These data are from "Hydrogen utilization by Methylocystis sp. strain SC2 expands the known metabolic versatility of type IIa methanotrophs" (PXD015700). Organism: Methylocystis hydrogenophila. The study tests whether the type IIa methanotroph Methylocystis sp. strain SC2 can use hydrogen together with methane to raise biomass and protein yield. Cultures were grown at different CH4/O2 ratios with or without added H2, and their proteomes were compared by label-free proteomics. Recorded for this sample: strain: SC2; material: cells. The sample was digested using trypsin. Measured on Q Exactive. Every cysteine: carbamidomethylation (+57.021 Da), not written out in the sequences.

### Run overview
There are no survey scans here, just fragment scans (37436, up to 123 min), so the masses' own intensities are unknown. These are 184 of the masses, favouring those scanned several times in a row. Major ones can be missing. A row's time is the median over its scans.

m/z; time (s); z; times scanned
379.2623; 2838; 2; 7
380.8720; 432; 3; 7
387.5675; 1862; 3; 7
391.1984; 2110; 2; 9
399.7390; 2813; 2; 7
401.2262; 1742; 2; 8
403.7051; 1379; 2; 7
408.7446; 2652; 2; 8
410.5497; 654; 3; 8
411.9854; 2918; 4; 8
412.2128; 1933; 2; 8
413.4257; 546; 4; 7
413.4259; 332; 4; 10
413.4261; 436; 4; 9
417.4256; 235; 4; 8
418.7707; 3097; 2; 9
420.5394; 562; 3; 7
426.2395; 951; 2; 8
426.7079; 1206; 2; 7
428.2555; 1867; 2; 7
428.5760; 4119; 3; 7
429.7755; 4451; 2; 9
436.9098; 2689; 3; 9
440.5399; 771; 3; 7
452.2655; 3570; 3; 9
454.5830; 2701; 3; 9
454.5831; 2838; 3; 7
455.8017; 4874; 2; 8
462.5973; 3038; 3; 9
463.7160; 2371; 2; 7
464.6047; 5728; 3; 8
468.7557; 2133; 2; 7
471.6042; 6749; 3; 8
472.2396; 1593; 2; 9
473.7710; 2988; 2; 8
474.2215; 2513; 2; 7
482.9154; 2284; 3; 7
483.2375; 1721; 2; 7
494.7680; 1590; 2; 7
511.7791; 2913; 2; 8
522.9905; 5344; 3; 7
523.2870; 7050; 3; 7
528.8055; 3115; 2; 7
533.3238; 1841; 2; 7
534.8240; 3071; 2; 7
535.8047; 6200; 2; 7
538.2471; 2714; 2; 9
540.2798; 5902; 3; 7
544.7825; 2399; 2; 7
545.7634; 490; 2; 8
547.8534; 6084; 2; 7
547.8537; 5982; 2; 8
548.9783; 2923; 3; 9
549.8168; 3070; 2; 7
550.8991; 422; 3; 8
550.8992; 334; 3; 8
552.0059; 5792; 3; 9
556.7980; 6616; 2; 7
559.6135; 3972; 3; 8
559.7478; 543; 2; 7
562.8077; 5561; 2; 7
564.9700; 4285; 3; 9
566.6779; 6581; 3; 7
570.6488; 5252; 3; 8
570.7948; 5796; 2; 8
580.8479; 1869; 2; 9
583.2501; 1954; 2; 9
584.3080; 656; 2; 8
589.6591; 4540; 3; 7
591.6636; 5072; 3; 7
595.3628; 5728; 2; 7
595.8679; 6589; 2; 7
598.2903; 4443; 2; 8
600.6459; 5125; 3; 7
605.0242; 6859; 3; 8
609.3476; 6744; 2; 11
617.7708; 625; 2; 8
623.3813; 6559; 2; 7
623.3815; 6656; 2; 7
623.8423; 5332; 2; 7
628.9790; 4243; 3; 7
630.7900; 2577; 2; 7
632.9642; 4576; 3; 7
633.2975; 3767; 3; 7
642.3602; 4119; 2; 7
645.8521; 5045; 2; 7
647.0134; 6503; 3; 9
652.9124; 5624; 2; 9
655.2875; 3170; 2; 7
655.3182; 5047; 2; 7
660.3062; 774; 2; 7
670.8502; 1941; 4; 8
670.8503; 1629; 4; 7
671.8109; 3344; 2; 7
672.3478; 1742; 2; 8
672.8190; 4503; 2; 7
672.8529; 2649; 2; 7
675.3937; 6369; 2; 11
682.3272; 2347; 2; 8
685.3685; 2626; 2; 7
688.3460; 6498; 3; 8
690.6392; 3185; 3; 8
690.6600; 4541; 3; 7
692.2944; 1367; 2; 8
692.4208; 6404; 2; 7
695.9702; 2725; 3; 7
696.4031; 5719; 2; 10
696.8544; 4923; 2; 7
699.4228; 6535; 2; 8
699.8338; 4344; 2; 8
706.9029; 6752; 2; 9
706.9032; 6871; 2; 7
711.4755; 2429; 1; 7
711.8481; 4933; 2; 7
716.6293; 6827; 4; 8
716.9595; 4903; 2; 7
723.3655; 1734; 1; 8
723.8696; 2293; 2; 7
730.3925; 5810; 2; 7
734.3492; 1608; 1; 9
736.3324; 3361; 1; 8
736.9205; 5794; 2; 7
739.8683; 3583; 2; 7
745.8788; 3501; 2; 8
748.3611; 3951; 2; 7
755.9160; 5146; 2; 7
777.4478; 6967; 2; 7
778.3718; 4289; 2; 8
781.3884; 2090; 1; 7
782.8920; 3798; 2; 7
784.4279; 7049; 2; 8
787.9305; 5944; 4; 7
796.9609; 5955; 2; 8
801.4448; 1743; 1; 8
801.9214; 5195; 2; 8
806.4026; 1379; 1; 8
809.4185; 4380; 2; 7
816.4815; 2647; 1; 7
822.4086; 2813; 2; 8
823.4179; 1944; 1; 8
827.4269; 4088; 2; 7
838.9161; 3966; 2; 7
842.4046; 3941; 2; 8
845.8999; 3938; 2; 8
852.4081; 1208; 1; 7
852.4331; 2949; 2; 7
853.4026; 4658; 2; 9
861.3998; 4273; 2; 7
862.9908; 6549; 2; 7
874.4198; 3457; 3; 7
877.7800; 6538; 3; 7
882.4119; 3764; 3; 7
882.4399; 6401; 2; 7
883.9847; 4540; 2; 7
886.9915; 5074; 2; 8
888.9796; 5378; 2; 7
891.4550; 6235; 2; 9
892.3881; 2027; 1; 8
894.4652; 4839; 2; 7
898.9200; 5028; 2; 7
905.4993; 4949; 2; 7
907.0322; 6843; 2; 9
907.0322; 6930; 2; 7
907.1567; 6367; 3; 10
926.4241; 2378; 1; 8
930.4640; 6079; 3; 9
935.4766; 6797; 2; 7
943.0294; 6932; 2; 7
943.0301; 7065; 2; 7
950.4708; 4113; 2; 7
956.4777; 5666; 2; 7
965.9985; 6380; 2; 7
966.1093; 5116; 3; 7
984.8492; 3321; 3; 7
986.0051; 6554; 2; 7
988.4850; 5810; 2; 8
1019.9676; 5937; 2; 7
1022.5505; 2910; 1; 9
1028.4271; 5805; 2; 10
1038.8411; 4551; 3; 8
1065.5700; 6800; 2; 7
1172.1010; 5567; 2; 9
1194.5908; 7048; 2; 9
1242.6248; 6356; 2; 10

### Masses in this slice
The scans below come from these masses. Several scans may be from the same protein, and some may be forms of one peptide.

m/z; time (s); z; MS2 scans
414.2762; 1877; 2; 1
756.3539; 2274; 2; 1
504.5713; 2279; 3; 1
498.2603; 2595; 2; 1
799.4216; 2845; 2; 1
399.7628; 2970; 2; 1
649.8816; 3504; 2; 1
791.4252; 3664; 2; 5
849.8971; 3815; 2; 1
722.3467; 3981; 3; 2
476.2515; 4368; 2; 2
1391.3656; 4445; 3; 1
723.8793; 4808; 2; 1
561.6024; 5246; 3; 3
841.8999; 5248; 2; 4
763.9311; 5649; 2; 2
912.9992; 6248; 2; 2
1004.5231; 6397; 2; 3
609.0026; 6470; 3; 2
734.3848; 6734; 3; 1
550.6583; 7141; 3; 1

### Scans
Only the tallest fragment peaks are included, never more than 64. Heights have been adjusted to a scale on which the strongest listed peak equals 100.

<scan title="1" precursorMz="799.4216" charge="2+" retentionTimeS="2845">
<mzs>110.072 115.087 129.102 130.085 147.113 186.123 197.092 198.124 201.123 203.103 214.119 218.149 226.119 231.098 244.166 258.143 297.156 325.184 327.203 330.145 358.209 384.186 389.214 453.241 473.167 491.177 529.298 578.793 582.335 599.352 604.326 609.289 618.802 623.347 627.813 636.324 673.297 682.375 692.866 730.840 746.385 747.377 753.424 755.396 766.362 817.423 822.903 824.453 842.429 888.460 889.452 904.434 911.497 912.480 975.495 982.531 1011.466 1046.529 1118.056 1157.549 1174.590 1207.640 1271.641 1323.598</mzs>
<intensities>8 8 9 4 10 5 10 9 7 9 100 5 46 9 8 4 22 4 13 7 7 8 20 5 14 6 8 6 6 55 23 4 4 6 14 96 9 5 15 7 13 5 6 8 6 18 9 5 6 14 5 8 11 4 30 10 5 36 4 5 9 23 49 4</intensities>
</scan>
Marked peaks: y1 (147.113), y3 (389.214), y5 (599.352), y6 (746.385), y7 (817.423), y8 (888.460), y9 (975.495), y10 (1046.529), y11 (1174.590), y12 (1271.641), y12(2+) (636.324), y13(2+) (692.866), b2 (214.119), b3 (327.203), b6 (623.347), y1-H2O (129.102), y1-NH3 (130.085), y2-NH3 (258.143), y7-CH4SO (753.424), y9-CH4SO (911.497), y10-CH4SO (982.531), y11-H2O(2+) (578.793), y12-CH4SO (1207.640), y12-CH4SO(2+) (604.326), y12-NH3(2+) (627.813), b2-NH3 (197.092), a2 (186.123), int PQ-CO (198.124), int PQ (226.119), int PQA (297.156), int PQAS (384.186)
Sequence: VNLPQASAAM[+15.9949]PINQK
Match confidence: very high

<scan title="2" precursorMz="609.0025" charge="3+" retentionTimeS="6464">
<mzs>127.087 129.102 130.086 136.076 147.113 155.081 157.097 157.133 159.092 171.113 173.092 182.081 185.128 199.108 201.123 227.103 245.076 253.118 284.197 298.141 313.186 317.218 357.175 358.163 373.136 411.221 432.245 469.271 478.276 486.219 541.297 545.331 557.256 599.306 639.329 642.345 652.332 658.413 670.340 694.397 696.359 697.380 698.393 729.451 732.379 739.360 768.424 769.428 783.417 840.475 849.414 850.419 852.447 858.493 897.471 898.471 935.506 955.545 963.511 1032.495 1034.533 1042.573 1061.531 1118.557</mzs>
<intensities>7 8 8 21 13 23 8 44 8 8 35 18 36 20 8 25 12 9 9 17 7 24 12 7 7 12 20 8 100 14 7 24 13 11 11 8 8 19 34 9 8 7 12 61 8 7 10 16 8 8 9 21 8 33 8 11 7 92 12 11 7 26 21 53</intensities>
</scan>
Marked peaks: y1 (147.113), y3 (317.218), y4 (432.245), y5 (545.331), y6 (658.413), y7 (729.451), y8 (858.493), y9 (955.545), y9(2+) (478.276), y10 (1042.573), b2 (185.128), b6 (541.297), b7 (670.340), b8 (783.417), y1-H2O (129.102), y1-NH3 (130.086), y8-H2O (840.475), y9-H2O(2+) (469.271), b7-H2O (652.332), b9-H2O (852.447), a2 (157.133), a7 (642.345), int LG (171.113), int PE-CO (199.108), int LS (201.123), int PE (227.103), int DE (245.076), int PEA (298.141), int ALGA (313.186), int LGAD (357.175), int DEL (358.163), int GADE (373.136), int PEAL (411.221)
Sequence: IALGADELSPEALIDGIK
Match confidence: very high

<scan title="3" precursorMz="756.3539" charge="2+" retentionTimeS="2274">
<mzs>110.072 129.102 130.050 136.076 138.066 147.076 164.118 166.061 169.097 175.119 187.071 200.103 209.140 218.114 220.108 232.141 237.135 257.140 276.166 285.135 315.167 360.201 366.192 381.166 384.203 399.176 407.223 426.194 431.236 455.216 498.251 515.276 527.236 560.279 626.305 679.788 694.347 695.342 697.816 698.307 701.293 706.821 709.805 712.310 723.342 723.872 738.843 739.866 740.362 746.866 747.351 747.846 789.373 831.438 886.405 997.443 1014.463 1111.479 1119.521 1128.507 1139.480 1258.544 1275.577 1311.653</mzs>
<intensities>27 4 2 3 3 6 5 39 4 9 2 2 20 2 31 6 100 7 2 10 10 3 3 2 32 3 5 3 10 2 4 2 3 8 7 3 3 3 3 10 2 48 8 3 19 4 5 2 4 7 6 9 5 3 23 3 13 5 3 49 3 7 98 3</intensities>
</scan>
Marked peaks: y1 (175.119), y2 (232.141), y3 (360.201), y4 (431.236), y5 (560.279), y6 (723.342), y7 (886.405), y8 (1014.463), y9 (1128.507), y10 (1275.577), y11(2+) (706.821), b2 (237.135), b3 (384.203), b4 (498.251), b5 (626.305), b6 (789.373), y8-NH3 (997.443), y9-NH3 (1111.479), y10-NH3 (1258.544), y11-H2O(2+) (697.816), y11-NH3(2+) (698.307), b3-H2O (366.192), a2 (209.140), prec-H2O(2+) (747.351), prec-NH3(2+) (747.846), int AQ (200.103), int HF-CO (257.140), int HF (285.135), int HFN (399.176), int HFNQ (527.236), immonium H (110.072), immonium Y (136.076)
Sequence: VHFNQYYEAQGR
Match confidence: very high

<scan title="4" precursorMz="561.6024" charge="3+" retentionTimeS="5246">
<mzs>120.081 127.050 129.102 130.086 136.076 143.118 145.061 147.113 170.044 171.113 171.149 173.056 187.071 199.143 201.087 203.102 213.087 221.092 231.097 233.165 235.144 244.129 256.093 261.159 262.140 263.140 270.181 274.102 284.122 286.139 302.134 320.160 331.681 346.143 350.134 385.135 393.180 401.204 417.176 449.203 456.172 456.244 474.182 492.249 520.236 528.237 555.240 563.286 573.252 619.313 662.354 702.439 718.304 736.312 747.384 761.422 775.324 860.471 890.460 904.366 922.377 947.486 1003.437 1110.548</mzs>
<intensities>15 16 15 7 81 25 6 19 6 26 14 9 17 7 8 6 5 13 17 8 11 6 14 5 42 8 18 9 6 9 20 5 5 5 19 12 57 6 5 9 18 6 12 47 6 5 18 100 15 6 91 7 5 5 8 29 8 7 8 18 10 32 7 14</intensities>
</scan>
Marked peaks: y1 (147.113), y2 (262.140), y3 (393.180), y4 (492.249), y5 (563.286), y6 (662.354), y6(2+) (331.681), y7 (761.422), y8 (890.460), y9 (947.486), y10 (1110.548), b2 (173.056), b3 (274.102), b5 (474.182), b6 (573.252), b7 (736.312), b9 (922.377), y1-H2O (129.102), y1-NH3 (130.086), y2-H2O (244.129), b3-H2O (256.093), b4-H2O (385.135), b5-H2O (456.172), b6-H2O (555.240), b7-H2O (718.304), b8-H2O (775.324), b9-H2O (904.366), b10-H2O (1003.437), a2 (145.061), int AV-CO (143.118), int AV (171.113), int VV-CO (171.149), int GE (187.071), int VV (199.143), int EA (201.087), int TE-CO (203.102), int TE-H2O (213.087), int YG (221.092), int TE (231.097), int VY-CO (235.144), int VY (263.140), int VVA (270.181), int TEA-H2O (284.122), int GEV (286.139), int TEA (302.134), int VYG (320.160), int VMD (346.143), int YGE (350.134), int TEAV (401.204), int VYGE (449.203), immonium Y (136.076)
Sequence: GDTEAVYGEVVAVMDK
Match confidence: very high

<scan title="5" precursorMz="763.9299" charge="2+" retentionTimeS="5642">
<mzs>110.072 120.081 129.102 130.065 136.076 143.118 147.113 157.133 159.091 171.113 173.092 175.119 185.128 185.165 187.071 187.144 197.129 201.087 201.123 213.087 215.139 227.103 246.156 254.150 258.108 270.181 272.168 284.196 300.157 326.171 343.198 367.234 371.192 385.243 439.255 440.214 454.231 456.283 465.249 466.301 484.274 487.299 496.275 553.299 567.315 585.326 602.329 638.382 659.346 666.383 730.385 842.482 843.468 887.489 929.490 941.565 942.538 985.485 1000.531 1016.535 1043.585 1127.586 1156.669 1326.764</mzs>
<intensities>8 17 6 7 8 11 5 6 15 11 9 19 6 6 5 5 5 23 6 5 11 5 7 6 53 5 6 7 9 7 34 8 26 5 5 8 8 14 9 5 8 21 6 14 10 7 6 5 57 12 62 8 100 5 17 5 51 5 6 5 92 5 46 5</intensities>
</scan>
Marked peaks: y1 (175.119), y4 (487.299), y5 (602.329), y6 (659.346), y7 (730.385), y8 (843.468), y9 (942.538), y10 (1043.585), y11 (1156.669), y13 (1326.764), b2 (201.087), b3 (258.108), b4 (371.192), b5 (484.274), b6 (585.326), b6-H2O (567.315), b7-H2O (666.383), a2 (173.092), a4 (343.198), a5 (456.283), int GL-CO (143.118), int LA-CO (157.133), int GL (171.113), int LA (185.128), int EG (187.071), int LT-CO (187.144), int LT-H2O (197.129), int TV (201.123), int LT (215.139), int GLL (284.196), int EGL (300.157), int GLLT (385.243)
Sequence: AEGLLTVLAGDNVVR
Match confidence: very high

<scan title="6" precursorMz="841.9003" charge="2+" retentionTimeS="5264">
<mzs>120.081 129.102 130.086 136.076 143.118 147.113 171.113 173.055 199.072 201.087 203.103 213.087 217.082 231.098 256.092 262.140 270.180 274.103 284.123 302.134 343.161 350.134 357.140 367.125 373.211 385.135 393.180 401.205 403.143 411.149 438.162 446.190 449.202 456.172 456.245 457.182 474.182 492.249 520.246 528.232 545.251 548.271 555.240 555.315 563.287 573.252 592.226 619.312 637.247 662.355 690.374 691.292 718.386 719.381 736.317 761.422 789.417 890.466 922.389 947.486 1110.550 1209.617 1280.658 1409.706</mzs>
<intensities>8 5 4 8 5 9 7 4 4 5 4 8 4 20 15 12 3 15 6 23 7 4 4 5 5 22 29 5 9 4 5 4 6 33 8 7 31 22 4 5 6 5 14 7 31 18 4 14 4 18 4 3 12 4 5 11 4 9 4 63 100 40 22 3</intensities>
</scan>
Same neutral mass as scan 4, at another charge and at about the same time. Shared peaks include scan 4's y3, y4, y5, y6, y7, y8, y9 and y10.
Marked peaks: y1 (147.113), y2 (262.140), y3 (393.180), y4 (492.249), y5 (563.287), y6 (662.355), y7 (761.422), y8 (890.466), y9 (947.486), y10 (1110.550), y11 (1209.617), y12 (1280.658), y13 (1409.706), b2 (173.055), b3 (274.103), b4 (403.143), b5 (474.182), b6 (573.252), b7 (736.317), b9 (922.389), y1-H2O (129.102), y1-NH3 (130.086), b3-H2O (256.092), b4-H2O (385.135), b5-H2O (456.172), b6-H2O (555.240), a5 (446.190), int AV-CO (143.118), int AV (171.113), int DT-H2O (199.072), int EA (201.087), int TE-CO (203.103), int TE-H2O (213.087), int DT (217.082), int TE (231.098), int VVA (270.180), int TEA-H2O (284.123), int TEA (302.134), int YGE (350.134), int TEAV (401.205), int VYGE (449.202), immonium Y (136.076)
Sequence: GDTEAVYGEVVAVMDK
Match confidence: very high

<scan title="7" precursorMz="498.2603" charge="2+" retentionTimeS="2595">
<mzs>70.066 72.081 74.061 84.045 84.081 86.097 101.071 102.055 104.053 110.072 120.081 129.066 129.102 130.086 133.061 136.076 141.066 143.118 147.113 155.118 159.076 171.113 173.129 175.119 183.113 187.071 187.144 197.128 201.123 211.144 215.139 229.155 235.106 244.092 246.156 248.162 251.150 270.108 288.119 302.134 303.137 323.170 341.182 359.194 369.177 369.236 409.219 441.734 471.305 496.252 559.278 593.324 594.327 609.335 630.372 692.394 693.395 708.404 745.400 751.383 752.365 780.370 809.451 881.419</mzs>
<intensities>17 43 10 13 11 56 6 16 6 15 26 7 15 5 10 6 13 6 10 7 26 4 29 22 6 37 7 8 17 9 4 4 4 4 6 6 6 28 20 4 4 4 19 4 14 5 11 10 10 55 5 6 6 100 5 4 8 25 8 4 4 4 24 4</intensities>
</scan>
Marked peaks: y1 (175.119), y2 (246.156), y3 (409.219), y4 (496.252), y5 (609.335), y6 (708.404), y7 (809.451), b2 (187.071), b3 (288.119), b3-H2O (270.108), b4-H2O (369.177), a2 (159.076), int TV-CO (173.129), int TV-H2O (183.113), int TV (201.123), int YA (235.106), immonium V (72.081), immonium T (74.061), immonium E-H2O (84.045), immonium L/I (86.097), immonium E (102.055), immonium Y (136.076)
Sequence: GETVLSYAR
Match confidence: very high

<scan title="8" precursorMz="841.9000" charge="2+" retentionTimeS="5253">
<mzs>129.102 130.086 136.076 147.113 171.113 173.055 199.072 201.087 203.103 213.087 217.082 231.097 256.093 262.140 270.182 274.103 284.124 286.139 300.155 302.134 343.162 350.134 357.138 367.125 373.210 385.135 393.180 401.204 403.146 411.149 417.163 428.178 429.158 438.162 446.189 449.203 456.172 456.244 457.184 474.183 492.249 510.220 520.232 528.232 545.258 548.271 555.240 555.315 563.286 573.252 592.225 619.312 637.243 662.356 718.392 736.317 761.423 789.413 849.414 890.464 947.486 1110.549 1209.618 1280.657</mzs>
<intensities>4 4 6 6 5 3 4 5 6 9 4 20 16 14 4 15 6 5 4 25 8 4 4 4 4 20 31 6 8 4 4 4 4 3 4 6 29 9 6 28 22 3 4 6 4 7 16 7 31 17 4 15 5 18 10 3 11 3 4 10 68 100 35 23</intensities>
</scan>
Same neutral mass as scan 4, in a different charge state and at about the same time. The peaks in common include that scan's y3, y4, y5, y6, y7, y8, y9 and y10.
Marked peaks: y1 (147.113), y2 (262.140), y3 (393.180), y4 (492.249), y5 (563.286), y6 (662.356), y7 (761.423), y8 (890.464), y9 (947.486), y10 (1110.549), y11 (1209.618), y12 (1280.657), b2 (173.055), b3 (274.103), b4 (403.146), b5 (474.183), b6 (573.252), b7 (736.317), y1-H2O (129.102), y1-NH3 (130.086), b3-H2O (256.093), b4-H2O (385.135), b5-H2O (456.172), b6-H2O (555.240), a5 (446.189), a6 (545.258), int AV (171.113), int DT-H2O (199.072), int EA (201.087), int TE-CO (203.103), int TE-H2O (213.087), int DT (217.082), int TE (231.097), int VVA (270.182), int TEA-H2O (284.124), int GEV (286.139), int EAV (300.155), int TEA (302.134), int YGE (350.134), int TEAV (401.204), int DTEA (417.163), int VYGE (449.203), immonium Y (136.076)
Sequence: GDTEAVYGEVVAVMDK
Match confidence: very high

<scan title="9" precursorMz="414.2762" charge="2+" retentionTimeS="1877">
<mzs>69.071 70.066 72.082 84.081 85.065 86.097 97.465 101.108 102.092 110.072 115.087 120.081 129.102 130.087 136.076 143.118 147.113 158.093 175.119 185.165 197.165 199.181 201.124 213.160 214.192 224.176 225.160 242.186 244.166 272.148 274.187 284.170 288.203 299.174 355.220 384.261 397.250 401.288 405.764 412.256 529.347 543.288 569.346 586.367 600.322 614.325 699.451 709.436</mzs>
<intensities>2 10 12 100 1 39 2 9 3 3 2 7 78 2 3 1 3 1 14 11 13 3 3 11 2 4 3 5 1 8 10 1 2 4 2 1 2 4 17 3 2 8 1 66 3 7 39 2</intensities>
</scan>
Marked peaks: y1 (175.119), y2 (288.203), y3 (401.288), y4 (529.347), y5 (586.367), y6 (699.451), b2 (242.186), y1-NH3 (158.093), y3-NH3 (384.261), y5-NH3 (569.346), b2-H2O (224.176), b2-NH3 (225.160), a1 (101.108), a2 (214.192), prec-NH3(2+) (405.764), int IGQ (299.174), int IGQI (412.256), immonium K-NH3 (84.081), immonium L/I (86.097)
Sequence: KIGQIIR
Match confidence: moderate
Also possible: KLGQLIR (very low)
I/L variants: identical fragment masses.

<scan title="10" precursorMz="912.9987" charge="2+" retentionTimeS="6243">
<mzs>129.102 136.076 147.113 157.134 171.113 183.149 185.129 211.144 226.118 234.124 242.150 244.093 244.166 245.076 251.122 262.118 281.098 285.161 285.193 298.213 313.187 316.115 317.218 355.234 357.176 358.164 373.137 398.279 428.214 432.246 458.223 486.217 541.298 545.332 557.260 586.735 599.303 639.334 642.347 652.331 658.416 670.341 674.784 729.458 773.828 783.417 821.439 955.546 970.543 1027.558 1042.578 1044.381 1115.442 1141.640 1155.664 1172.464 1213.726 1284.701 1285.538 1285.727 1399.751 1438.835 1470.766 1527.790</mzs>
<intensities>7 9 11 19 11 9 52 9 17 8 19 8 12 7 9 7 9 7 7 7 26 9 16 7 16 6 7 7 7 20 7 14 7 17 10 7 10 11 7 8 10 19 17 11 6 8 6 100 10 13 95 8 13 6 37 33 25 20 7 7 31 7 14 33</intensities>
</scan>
Same neutral mass as scan 2, at another charge, but 4 min earlier. Recurring here: scan 2's b8, y1, y3, y4, y5, y6, y9 and y10.
Marked peaks: y1 (147.113), y3 (317.218), y4 (432.246), y5 (545.332), y6 (658.416), y9 (955.546), y10 (1042.578), y11 (1155.664), y12 (1284.701), y14 (1470.766), y15 (1527.790), b2 (185.129), b3 (298.213), b4 (355.234), b6 (541.298), b7 (670.341), b8 (783.417), y1-H2O (129.102), b7-H2O (652.331), a2 (157.134), a7 (642.347), int LG (171.113), int ALG (242.150), int GAD (244.093), int DE (245.076), int ALGA (313.187), int ADE (316.115), int LGAD (357.176), int GADE (373.137), int PEALID (639.334)
Sequence: IALGADELSPEALIDGIK
Match confidence: very high

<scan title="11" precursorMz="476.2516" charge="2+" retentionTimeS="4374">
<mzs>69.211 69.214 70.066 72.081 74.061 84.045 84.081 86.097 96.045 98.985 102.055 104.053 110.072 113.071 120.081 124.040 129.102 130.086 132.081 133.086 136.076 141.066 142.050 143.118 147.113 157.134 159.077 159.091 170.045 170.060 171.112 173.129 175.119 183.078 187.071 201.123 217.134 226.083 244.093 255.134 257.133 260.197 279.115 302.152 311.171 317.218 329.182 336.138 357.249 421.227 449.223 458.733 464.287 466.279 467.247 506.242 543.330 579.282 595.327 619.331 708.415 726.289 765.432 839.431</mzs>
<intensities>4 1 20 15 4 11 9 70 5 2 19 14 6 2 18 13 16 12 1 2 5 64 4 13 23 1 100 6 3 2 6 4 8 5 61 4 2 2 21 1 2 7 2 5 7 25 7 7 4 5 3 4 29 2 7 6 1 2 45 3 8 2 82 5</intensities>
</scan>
Marked peaks: y1 (147.113), y2 (260.197), y3 (317.218), y4 (464.287), y5 (595.327), y6 (708.415), y7 (765.432), b2 (187.071), b3 (244.093), y1-H2O (129.102), y1-NH3 (130.086), b3-H2O (226.083), a2 (159.077), prec-H2O(2+) (467.247), int GL-CO (143.118), int GL (171.112), int MF (279.115), int GLM (302.152), int MFG (336.138), int GLMF (449.223), immonium E-H2O (84.045), immonium K-NH3 (84.081), immonium L/I (86.097), immonium E (102.055), immonium M (104.053), immonium F (120.081)
Sequence: GEGLMFGLK
Match confidence: very high

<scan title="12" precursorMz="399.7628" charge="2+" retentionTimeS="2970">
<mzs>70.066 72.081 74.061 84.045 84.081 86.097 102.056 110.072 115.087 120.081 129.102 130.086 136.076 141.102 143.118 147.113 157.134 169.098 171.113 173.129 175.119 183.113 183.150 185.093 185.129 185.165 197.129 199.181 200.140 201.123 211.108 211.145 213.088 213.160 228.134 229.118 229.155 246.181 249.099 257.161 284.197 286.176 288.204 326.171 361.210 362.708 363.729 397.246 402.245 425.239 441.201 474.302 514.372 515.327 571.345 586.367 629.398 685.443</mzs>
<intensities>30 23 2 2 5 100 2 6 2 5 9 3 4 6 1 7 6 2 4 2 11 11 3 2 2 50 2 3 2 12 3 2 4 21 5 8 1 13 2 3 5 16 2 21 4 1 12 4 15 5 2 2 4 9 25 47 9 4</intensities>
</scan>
Marked peaks: y1 (175.119), y4 (402.245), y5 (515.327), y6 (586.367), y7 (685.443), b2 (213.160), b3 (284.197), y2-NH3 (257.161), a2 (185.165), int VA-CO (143.118), int AL-CO (157.134), int VA (171.113), int AL (185.129), int GAV (228.134), immonium V (72.081), immonium L/I (86.097)
Sequence: LVALGAVR
Match confidence: very high

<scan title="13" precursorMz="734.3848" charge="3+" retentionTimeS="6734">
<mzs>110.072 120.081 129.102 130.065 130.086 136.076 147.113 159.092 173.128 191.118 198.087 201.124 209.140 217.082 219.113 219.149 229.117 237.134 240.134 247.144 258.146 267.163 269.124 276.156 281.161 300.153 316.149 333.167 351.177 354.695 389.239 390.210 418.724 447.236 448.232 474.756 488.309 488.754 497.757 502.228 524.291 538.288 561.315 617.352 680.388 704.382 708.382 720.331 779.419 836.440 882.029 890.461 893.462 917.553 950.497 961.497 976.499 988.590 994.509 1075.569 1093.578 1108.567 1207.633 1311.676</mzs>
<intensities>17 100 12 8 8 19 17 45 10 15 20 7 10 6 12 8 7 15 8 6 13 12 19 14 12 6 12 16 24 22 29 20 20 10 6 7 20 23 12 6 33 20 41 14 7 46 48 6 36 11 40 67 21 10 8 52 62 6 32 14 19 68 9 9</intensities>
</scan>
Marked peaks: y1 (147.113), y2 (276.156), y3 (389.239), y4 (488.309), y5 (617.352), y6 (704.382), y7 (890.461), y8 (961.497), y9 (1108.567), y10 (1207.633), b2 (237.134), b3 (351.177), b4 (448.232), b5 (561.315), b5(2+) (281.161), b6 (708.382), b6(2+) (354.695), b7 (779.419), b7(2+) (390.210), b8 (836.440), b8(2+) (418.724), b9 (893.462), b9(2+) (447.236), b10 (994.509), b10(2+) (497.757), b11 (1093.578), b13 (1311.676), y1-H2O (129.102), y1-NH3 (130.086), y2-H2O (258.146), b3-H2O (333.167), b10-H2O (976.499), b10-H2O(2+) (488.754), b11-H2O (1075.569), b11-H2O(2+) (538.288), a2 (209.140), a6 (680.388), int TV-CO (173.128), int FA-CO (191.118), int TV (201.124), int SE (217.082), int FA (219.113), int VF-CO (219.149), int EV (229.117), int VF (247.144), int SEV (316.149), int WSEV (502.228), immonium H (110.072), immonium F (120.081), immonium W (159.092)
Sequence: HVNPLFAGGTVFAWSEVLEK
Match confidence: very high

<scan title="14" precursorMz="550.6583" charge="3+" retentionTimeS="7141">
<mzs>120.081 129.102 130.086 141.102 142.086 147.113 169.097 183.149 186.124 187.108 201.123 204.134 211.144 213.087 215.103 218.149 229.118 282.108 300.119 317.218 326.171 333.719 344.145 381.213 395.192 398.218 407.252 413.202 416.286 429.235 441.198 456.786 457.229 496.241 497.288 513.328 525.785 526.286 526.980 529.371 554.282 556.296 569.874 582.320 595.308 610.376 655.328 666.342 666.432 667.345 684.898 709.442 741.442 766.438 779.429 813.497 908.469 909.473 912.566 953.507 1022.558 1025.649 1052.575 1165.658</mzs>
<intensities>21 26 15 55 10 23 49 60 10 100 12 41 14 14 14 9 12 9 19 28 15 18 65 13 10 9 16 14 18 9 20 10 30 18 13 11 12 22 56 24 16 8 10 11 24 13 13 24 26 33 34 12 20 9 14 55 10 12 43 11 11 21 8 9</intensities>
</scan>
Marked peaks: y1 (147.113), y2 (204.134), y3 (317.218), y4 (416.286), y5 (529.371), y6 (666.432), y6(2+) (333.719), y7 (813.497), y7(2+) (407.252), y8 (912.566), y8(2+) (456.786), y9 (1025.649), y9(2+) (513.328), y10(2+) (569.874), y12(2+) (684.898), y13(2+) (741.442), y14(3+) (526.980), b2 (169.097), y1-H2O (129.102), y1-NH3 (130.086), y2-H2O (186.124), y2-NH3 (187.108), a2 (141.102), int PI-CO (183.149), int ID-CO (201.123), int PI (211.144), int ID (229.118), int PID (326.171), int IDD (344.145), int FHL (398.218), int PIDD (441.198), int IDDL (457.229), int LVFH (497.288), int PIDDL (554.282), immonium F (120.081)
Sequence: APIDDLLVFHLVLGK
Match confidence: very high
Likely interfering peptide: DVPDSLLELAVDYAK, charge 3, m/z 549.95; its peaks: b2 (215.103), y2 (218.149), y3 (381.213), y4 (496.241), y5 (595.308), y6 (666.342), y7 (779.429), y8 (908.469)

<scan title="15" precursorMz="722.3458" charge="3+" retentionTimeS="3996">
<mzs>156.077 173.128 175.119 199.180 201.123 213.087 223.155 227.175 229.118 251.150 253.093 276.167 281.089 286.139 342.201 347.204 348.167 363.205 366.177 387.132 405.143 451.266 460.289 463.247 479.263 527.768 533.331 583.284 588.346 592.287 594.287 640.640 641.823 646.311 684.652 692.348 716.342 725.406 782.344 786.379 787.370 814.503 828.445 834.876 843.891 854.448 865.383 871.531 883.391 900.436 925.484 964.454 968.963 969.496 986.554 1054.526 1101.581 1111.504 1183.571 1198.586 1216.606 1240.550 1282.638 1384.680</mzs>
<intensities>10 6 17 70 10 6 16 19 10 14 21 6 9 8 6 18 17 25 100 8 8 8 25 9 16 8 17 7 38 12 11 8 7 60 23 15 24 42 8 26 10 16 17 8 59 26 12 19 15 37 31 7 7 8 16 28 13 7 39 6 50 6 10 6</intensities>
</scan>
Marked peaks: y1 (175.119), y2 (276.167), y3 (347.204), y4 (460.289), y5 (588.346), y6 (725.406), y6(2+) (363.205), y7 (854.448), y8 (925.484), y8(2+) (463.247), y9 (1054.526), y9(2+) (527.768), y10 (1183.571), y10(2+) (592.287), y11 (1282.638), y11(2+) (641.823), y12(2+) (692.348), y14(2+) (786.379), y15(2+) (843.891), y16(2+) (900.436), y17(2+) (968.963), y17(3+) (646.311), y18(3+) (684.652), b2 (229.118), b3 (366.177), b4 (479.263), b5 (594.287), b7 (782.344), b8 (883.391), b10 (1111.504), b11 (1240.550), y10-H2O(2+) (583.284), b3-H2O (348.167), b8-H2O (865.383), b9-H2O (964.454), a2 (201.123), a4 (451.266), prec-H2O(3+) (716.342), int HI-CO (223.155), int HI (251.150), int DH (253.093), int IDG (286.139), int DGMT (405.143)
Sequence: IDHIDGMTVEEAEHQLATR
Match confidence: very high

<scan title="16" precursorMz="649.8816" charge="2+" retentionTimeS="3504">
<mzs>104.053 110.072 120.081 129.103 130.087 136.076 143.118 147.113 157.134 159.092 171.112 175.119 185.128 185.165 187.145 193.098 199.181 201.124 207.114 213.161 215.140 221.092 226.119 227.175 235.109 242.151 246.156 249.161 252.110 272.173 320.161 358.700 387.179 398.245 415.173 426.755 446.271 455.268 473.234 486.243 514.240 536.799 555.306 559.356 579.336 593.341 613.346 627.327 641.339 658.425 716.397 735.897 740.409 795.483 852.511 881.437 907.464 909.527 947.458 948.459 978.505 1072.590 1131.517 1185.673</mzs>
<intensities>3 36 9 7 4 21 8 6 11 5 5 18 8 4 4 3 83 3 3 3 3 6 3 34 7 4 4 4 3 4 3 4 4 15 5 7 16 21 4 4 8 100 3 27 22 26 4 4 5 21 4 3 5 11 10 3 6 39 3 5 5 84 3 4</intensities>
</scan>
Marked peaks: y1 (175.119), y2 (246.156), y4 (446.271), y5 (559.356), y6 (658.425), y7 (795.483), y7(2+) (398.245), y8 (852.511), y8(2+) (426.755), y9 (909.527), y9(2+) (455.268), y10 (1072.590), y10(2+) (536.799), y11 (1185.673), y11(2+) (593.341), b2 (227.175), b6 (641.339), b7 (740.409), a2 (199.181), a6 (613.346), int LA-CO (157.134), int LA (185.128), int VI-CO (185.165), int YG-CO (193.098), int IS (201.124), int VI (213.161), int YG (221.092), int GGH (252.110), int YGGH (415.173), immonium H (110.072), immonium Y (136.076)
Sequence: IIYGGHVISLAR
Match confidence: very high

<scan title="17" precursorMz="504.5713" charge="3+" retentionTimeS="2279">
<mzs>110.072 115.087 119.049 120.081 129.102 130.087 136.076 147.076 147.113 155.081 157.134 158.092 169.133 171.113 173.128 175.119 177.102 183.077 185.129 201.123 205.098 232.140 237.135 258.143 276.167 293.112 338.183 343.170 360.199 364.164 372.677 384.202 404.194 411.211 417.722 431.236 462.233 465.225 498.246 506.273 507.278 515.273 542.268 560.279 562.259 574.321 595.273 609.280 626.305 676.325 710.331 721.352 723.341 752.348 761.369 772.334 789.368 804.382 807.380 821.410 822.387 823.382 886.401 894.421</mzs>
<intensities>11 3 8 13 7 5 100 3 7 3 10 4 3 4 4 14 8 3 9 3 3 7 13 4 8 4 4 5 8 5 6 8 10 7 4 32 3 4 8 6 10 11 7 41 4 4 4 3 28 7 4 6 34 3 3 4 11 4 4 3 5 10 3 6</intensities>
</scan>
Same neutral mass as scan 3, at another charge and at about the same time. The peaks in common include scan 3's b6, y1, y2, y3, y4, y5, y6 and y7.
Marked peaks: y1 (175.119), y2 (232.140), y3 (360.199), y4 (431.236), y5 (560.279), y6 (723.341), y7 (886.401), b2 (237.135), b3 (384.202), b4 (498.246), b5 (626.305), b6 (789.368), y1-NH3 (158.092), y3-NH3 (343.170), y5-H2O (542.268), b5-NH3 (609.280), b6-NH3 (772.334), a6 (761.369), int YE (293.112), immonium H (110.072), immonium F (120.081), immonium Y (136.076)
Sequence: VHFNQYYEAQGR
Match confidence: very high

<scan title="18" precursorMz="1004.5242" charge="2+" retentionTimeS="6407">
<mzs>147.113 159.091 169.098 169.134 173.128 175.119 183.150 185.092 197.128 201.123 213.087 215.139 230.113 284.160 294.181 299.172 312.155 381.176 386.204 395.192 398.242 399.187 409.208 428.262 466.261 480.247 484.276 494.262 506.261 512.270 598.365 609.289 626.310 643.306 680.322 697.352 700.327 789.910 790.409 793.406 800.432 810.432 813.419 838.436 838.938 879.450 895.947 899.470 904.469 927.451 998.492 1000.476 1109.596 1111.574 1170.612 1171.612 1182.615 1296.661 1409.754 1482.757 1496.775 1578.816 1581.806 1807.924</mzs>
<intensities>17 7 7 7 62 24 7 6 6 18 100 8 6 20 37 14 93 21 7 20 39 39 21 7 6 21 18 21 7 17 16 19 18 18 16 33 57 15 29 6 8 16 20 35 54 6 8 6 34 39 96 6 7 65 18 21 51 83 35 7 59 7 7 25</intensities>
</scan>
Marked peaks: y1 (147.113), y2 (294.181), y3 (409.208), y4 (480.247), y5 (643.306), y6 (700.327), y7 (813.419), y8 (927.451), y9 (998.492), y10 (1111.574), y11 (1182.615), y12 (1296.661), y13 (1409.754), y14 (1496.775), y17 (1807.924), y17(2+) (904.469), b2 (201.123), b5 (512.270), y15-NH3 (1578.816), y15-NH3(2+) (789.910), y17-NH3(2+) (895.947), b4-H2O (395.192), b5-H2O (494.262), b9-H2O (879.450), b16-H2O (1581.806), a2 (173.128), a5 (484.276), int VP-CO (169.134), int PD-CO (185.092), int VP (197.128), int PD (213.087), int LNA (299.172), int VPD (312.155), int SLNA (386.204), int PDVS (399.187), int PDVSLN (626.310)
Sequence: TVPDVSLNAIANLGYADFK
Match confidence: low
Also possible: TVPDVSLNALANLGYADFK (very low)
I/L variants: identical fragment masses.

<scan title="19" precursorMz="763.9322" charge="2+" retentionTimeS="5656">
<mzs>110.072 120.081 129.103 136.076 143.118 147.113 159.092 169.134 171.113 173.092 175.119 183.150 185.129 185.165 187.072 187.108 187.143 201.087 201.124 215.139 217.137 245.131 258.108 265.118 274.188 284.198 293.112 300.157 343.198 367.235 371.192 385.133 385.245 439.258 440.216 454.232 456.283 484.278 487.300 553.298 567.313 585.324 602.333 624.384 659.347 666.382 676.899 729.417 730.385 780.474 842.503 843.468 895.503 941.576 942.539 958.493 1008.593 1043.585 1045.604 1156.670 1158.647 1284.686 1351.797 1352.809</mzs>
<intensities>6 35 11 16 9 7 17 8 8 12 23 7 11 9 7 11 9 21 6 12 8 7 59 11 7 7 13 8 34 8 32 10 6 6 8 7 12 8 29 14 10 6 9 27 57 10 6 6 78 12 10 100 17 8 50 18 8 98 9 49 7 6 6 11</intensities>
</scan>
Same precursor as scan 5 and at about the same time. The peaks in common include scan 5's y1, y4, y6, y7, y8, y9, y10 and y11.
Marked peaks: y1 (175.119), y2 (274.188), y4 (487.300), y6 (659.347), y7 (730.385), y8 (843.468), y9 (942.539), y10 (1043.585), y11 (1156.670), b2 (201.087), b3 (258.108), b4 (371.192), b5 (484.278), b6 (585.324), b6-H2O (567.313), b7-H2O (666.382), a2 (173.092), a4 (343.198), a5 (456.283), int GL-CO (143.118), int GL (171.113), int LA (185.129), int EG (187.072), int LT-CO (187.143), int TV (201.124), int LT (215.139), int GLL (284.198), int EGL (300.157), int GLLT (385.245)
Sequence: AEGLLTVLAGDNVVR
Match confidence: very high

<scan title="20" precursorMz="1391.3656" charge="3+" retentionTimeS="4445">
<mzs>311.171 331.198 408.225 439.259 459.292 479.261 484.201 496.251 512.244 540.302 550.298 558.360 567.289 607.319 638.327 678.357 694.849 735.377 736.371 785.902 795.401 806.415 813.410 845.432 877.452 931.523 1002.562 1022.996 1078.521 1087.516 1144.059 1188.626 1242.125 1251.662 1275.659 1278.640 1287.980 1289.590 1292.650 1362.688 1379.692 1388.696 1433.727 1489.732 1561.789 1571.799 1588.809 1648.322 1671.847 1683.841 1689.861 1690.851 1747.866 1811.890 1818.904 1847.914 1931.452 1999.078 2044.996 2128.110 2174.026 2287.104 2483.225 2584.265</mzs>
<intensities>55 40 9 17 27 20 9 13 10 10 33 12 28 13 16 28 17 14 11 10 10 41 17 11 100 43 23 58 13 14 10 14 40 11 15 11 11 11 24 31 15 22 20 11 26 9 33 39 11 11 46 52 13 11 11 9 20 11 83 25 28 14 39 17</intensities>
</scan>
Marked peaks: none
Sequence: no confident match

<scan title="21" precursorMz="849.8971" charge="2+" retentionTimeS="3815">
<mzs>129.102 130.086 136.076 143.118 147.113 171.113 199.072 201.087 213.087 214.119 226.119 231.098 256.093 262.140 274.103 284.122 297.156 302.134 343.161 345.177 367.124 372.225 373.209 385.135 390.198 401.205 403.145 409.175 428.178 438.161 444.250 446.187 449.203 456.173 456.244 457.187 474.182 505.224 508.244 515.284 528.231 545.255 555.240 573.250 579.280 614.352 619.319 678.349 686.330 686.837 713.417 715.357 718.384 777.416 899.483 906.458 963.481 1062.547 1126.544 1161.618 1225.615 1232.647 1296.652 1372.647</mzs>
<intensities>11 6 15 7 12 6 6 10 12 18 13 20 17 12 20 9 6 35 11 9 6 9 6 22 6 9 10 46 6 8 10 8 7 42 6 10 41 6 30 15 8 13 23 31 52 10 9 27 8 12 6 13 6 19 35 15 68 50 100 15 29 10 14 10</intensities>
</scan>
Against scan 6, the neutral mass is about 15.99 Da heavier. Shared peaks include scan 6's b3, b4, b5, b6, y1 and y2. Moved by the same mass: that scan's y3 to 409.175, y4 to 508.244, y5 to 579.280, y6 to 678.349, y7 to 777.416.
Marked peaks: y1 (147.113), y2 (262.140), y3 (409.175), y4 (508.244), y5 (579.280), y6 (678.349), y7 (777.416), y8 (906.458), y9 (963.481), y10 (1126.544), y11 (1225.615), y12 (1296.652), b3 (274.103), b4 (403.145), b5 (474.182), b6 (573.250), y1-H2O (129.102), y1-NH3 (130.086), y3-CH4SO (345.177), y5-CH4SO (515.284), y6-CH4SO (614.352), y7-CH4SO (713.417), y9-CH4SO (899.483), y10-CH4SO (1062.547), y11-CH4SO (1161.618), y12-CH4SO (1232.647), b3-H2O (256.093), b4-H2O (385.135), b5-H2O (456.173), b6-H2O (555.240), a5 (446.187), a6 (545.255), int AV-CO (143.118), int AV (171.113), int EA (201.087), int TE-H2O (213.087), int TE (231.098), int TEA-H2O (284.122), int TEA (302.134), int TEAV (401.205), int VYGE (449.203), immonium Y (136.076)
Sequence: GDTEAVYGEVVAVM[+15.9949]DK
Match confidence: very high

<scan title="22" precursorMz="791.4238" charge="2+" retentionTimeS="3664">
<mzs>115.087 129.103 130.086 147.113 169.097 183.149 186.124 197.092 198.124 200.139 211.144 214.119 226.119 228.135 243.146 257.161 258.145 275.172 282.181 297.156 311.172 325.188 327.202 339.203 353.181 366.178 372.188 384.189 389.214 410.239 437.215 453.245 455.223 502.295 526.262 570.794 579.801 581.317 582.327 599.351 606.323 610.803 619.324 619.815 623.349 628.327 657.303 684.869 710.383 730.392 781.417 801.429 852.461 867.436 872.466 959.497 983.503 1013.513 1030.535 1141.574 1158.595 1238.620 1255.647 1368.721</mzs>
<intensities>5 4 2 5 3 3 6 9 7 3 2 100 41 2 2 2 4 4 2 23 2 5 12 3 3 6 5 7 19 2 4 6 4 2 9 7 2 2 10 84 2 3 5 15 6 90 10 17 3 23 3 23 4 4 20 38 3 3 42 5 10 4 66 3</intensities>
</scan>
Against scan 1, the neutral mass is about 16.00 Da lighter. Shared peaks include scan 1's b2, b3, b6, y1, y3 and y5. Shifted by that mass: that scan's y6 to 730.392, y7 to 801.429, y8 to 872.466, y9 to 959.497, y10 to 1030.535.
Marked peaks: y1 (147.113), y2 (275.172), y3 (389.214), y4 (502.295), y5 (599.351), y6 (730.392), y7 (801.429), y8 (872.466), y9 (959.497), y10 (1030.535), y11 (1158.595), y11(2+) (579.801), y12 (1255.647), y12(2+) (628.327), y13 (1368.721), y13(2+) (684.869), b2 (214.119), b3 (327.202), b6 (623.349), b7 (710.383), b8 (781.417), b9 (852.461), b10 (983.503), y1-H2O (129.103), y1-NH3 (130.086), y2-H2O (257.161), y2-NH3 (258.145), y3-NH3 (372.188), y5-NH3 (582.327), y10-NH3 (1013.513), y11-NH3 (1141.574), y11-H2O(2+) (570.794), y12-NH3 (1238.620), y12-H2O(2+) (619.324), y12-NH3(2+) (619.815), b2-NH3 (197.092), b6-NH3 (606.323), a2 (186.124), int LP-CO (183.149), int PQ-CO (198.124), int NL-CO (200.139), int LP (211.144), int PQ (226.119), int NL (228.135), int PQA (297.156), int NLP (325.188), int LPQ (339.203), int PQAS (384.189), int LPQA (410.239), int NLPQ (453.245), int PQASA (455.223), int PQASAA (526.262)
Sequence: VNLPQASAAMPINQK
Match confidence: very high

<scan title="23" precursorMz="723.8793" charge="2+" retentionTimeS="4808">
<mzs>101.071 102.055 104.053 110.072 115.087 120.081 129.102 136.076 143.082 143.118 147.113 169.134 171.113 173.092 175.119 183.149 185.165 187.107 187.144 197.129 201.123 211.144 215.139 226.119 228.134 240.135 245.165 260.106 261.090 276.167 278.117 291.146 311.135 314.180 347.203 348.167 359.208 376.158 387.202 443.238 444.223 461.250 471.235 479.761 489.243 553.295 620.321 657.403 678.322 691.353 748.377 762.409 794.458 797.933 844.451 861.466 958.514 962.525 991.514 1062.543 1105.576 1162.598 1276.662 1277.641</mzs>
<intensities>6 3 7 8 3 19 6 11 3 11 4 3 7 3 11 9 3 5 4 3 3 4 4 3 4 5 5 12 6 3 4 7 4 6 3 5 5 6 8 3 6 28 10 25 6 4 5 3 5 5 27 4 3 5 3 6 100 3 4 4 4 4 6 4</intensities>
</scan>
Marked peaks: y1 (175.119), y2 (276.167), y3 (347.203), y5 (620.321), y6 (691.353), y7 (748.377), y8 (861.466), y9 (958.514), y9(2+) (479.761), y10 (1105.576), y10(2+) (553.295), y11 (1162.598), b2 (171.113), b3 (228.134), b6 (489.243), b6-H2O (471.235), a2 (143.118), a6 (461.250), int AT (173.092), int PL-CO (183.149), int PL (211.144), immonium F (120.081)
Sequence: GLGGGFPLGACLATR
Match confidence: very high

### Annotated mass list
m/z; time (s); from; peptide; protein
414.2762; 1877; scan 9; KIGQIIR (I or L uncertain); MaoC family dehydratase (A0A3G8M3Z4)
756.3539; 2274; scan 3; VHFNQYYEAQGR; MaoC family dehydratase (A0A3G8M3Z4)
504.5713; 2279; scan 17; VHFNQYYEAQGR; MaoC family dehydratase (A0A3G8M3Z4)
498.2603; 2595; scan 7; GETVLSYAR; MaoC family dehydratase (A0A3G8M3Z4)
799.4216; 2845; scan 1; VNLPQASAAM[+15.9949]PINQK; Biopolymer transporter ExbD (A0ABX6EIC1)
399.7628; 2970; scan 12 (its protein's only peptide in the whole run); LVALGAVR; DUF1403 family protein (A0A9W6GYC4) (rests on one peptide)
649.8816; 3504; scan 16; IIYGGHVISLAR; MaoC family dehydratase (A0A3G8M3Z4)
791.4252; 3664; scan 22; VNLPQASAAMPINQK; Biopolymer transporter ExbD (A0ABX6EIC1)
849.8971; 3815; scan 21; GDTEAVYGEVVAVM[+15.9949]DK; Biopolymer transporter ExbD (A0ABX6EIC1)
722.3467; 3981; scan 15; IDHIDGMTVEEAEHQLATR; MaoC family dehydratase (A0A3G8M3Z4)
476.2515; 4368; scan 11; GEGLMFGLK; argD
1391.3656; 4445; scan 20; unassigned; -
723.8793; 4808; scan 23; GLGGGFPLGACLATR; argD
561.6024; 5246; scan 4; GDTEAVYGEVVAVMDK; Biopolymer transporter ExbD (A0ABX6EIC1)
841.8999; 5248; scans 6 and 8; GDTEAVYGEVVAVMDK; Biopolymer transporter ExbD (A0ABX6EIC1)
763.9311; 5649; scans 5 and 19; AEGLLTVLAGDNVVR; argD
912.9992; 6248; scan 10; IALGADELSPEALIDGIK; Biopolymer transporter ExbD (A0ABX6EIC1)
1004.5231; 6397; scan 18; TVPDVSLNAIANLGYADFK (I or L uncertain); MaoC family dehydratase (A0A3G8M3Z4)
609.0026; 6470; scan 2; IALGADELSPEALIDGIK; Biopolymer transporter ExbD (A0ABX6EIC1)
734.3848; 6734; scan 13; HVNPLFAGGTVFAWSEVLEK; MaoC family dehydratase (A0A3G8M3Z4)
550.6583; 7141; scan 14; APIDDLLVFHLVLGK; MaoC family dehydratase (A0A3G8M3Z4)

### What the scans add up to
- Scans 1, 2, 4, 6, 8, 10, 21 and 22: 3 peptides of Biopolymer transporter ExbD (F7D13_11020, A0ABX6EIC1, Methylocystis rosea). These scans cover residues 51-65, 78-95 and 110-125 of its 175 residues.
- Scans 3, 7, 9, 13, 14, 15, 16, 17 and 18: 8 peptides of MaoC family dehydratase (EHO51_06320, A0A3G8M3Z4, Methylocystis rosea). These scans cover residues 16-22, 62-95, 137-145, 207-225, 233-244, 249-260 and 281-300 of its 352 residues.
- Scans 5, 11, 19 and 23: 3 peptides of Acetylornithine aminotransferase (argD, A0ABX6EIZ1, Methylocystis rosea). These scans cover residues 244-258, 326-334 and 348-362 of its 398 residues.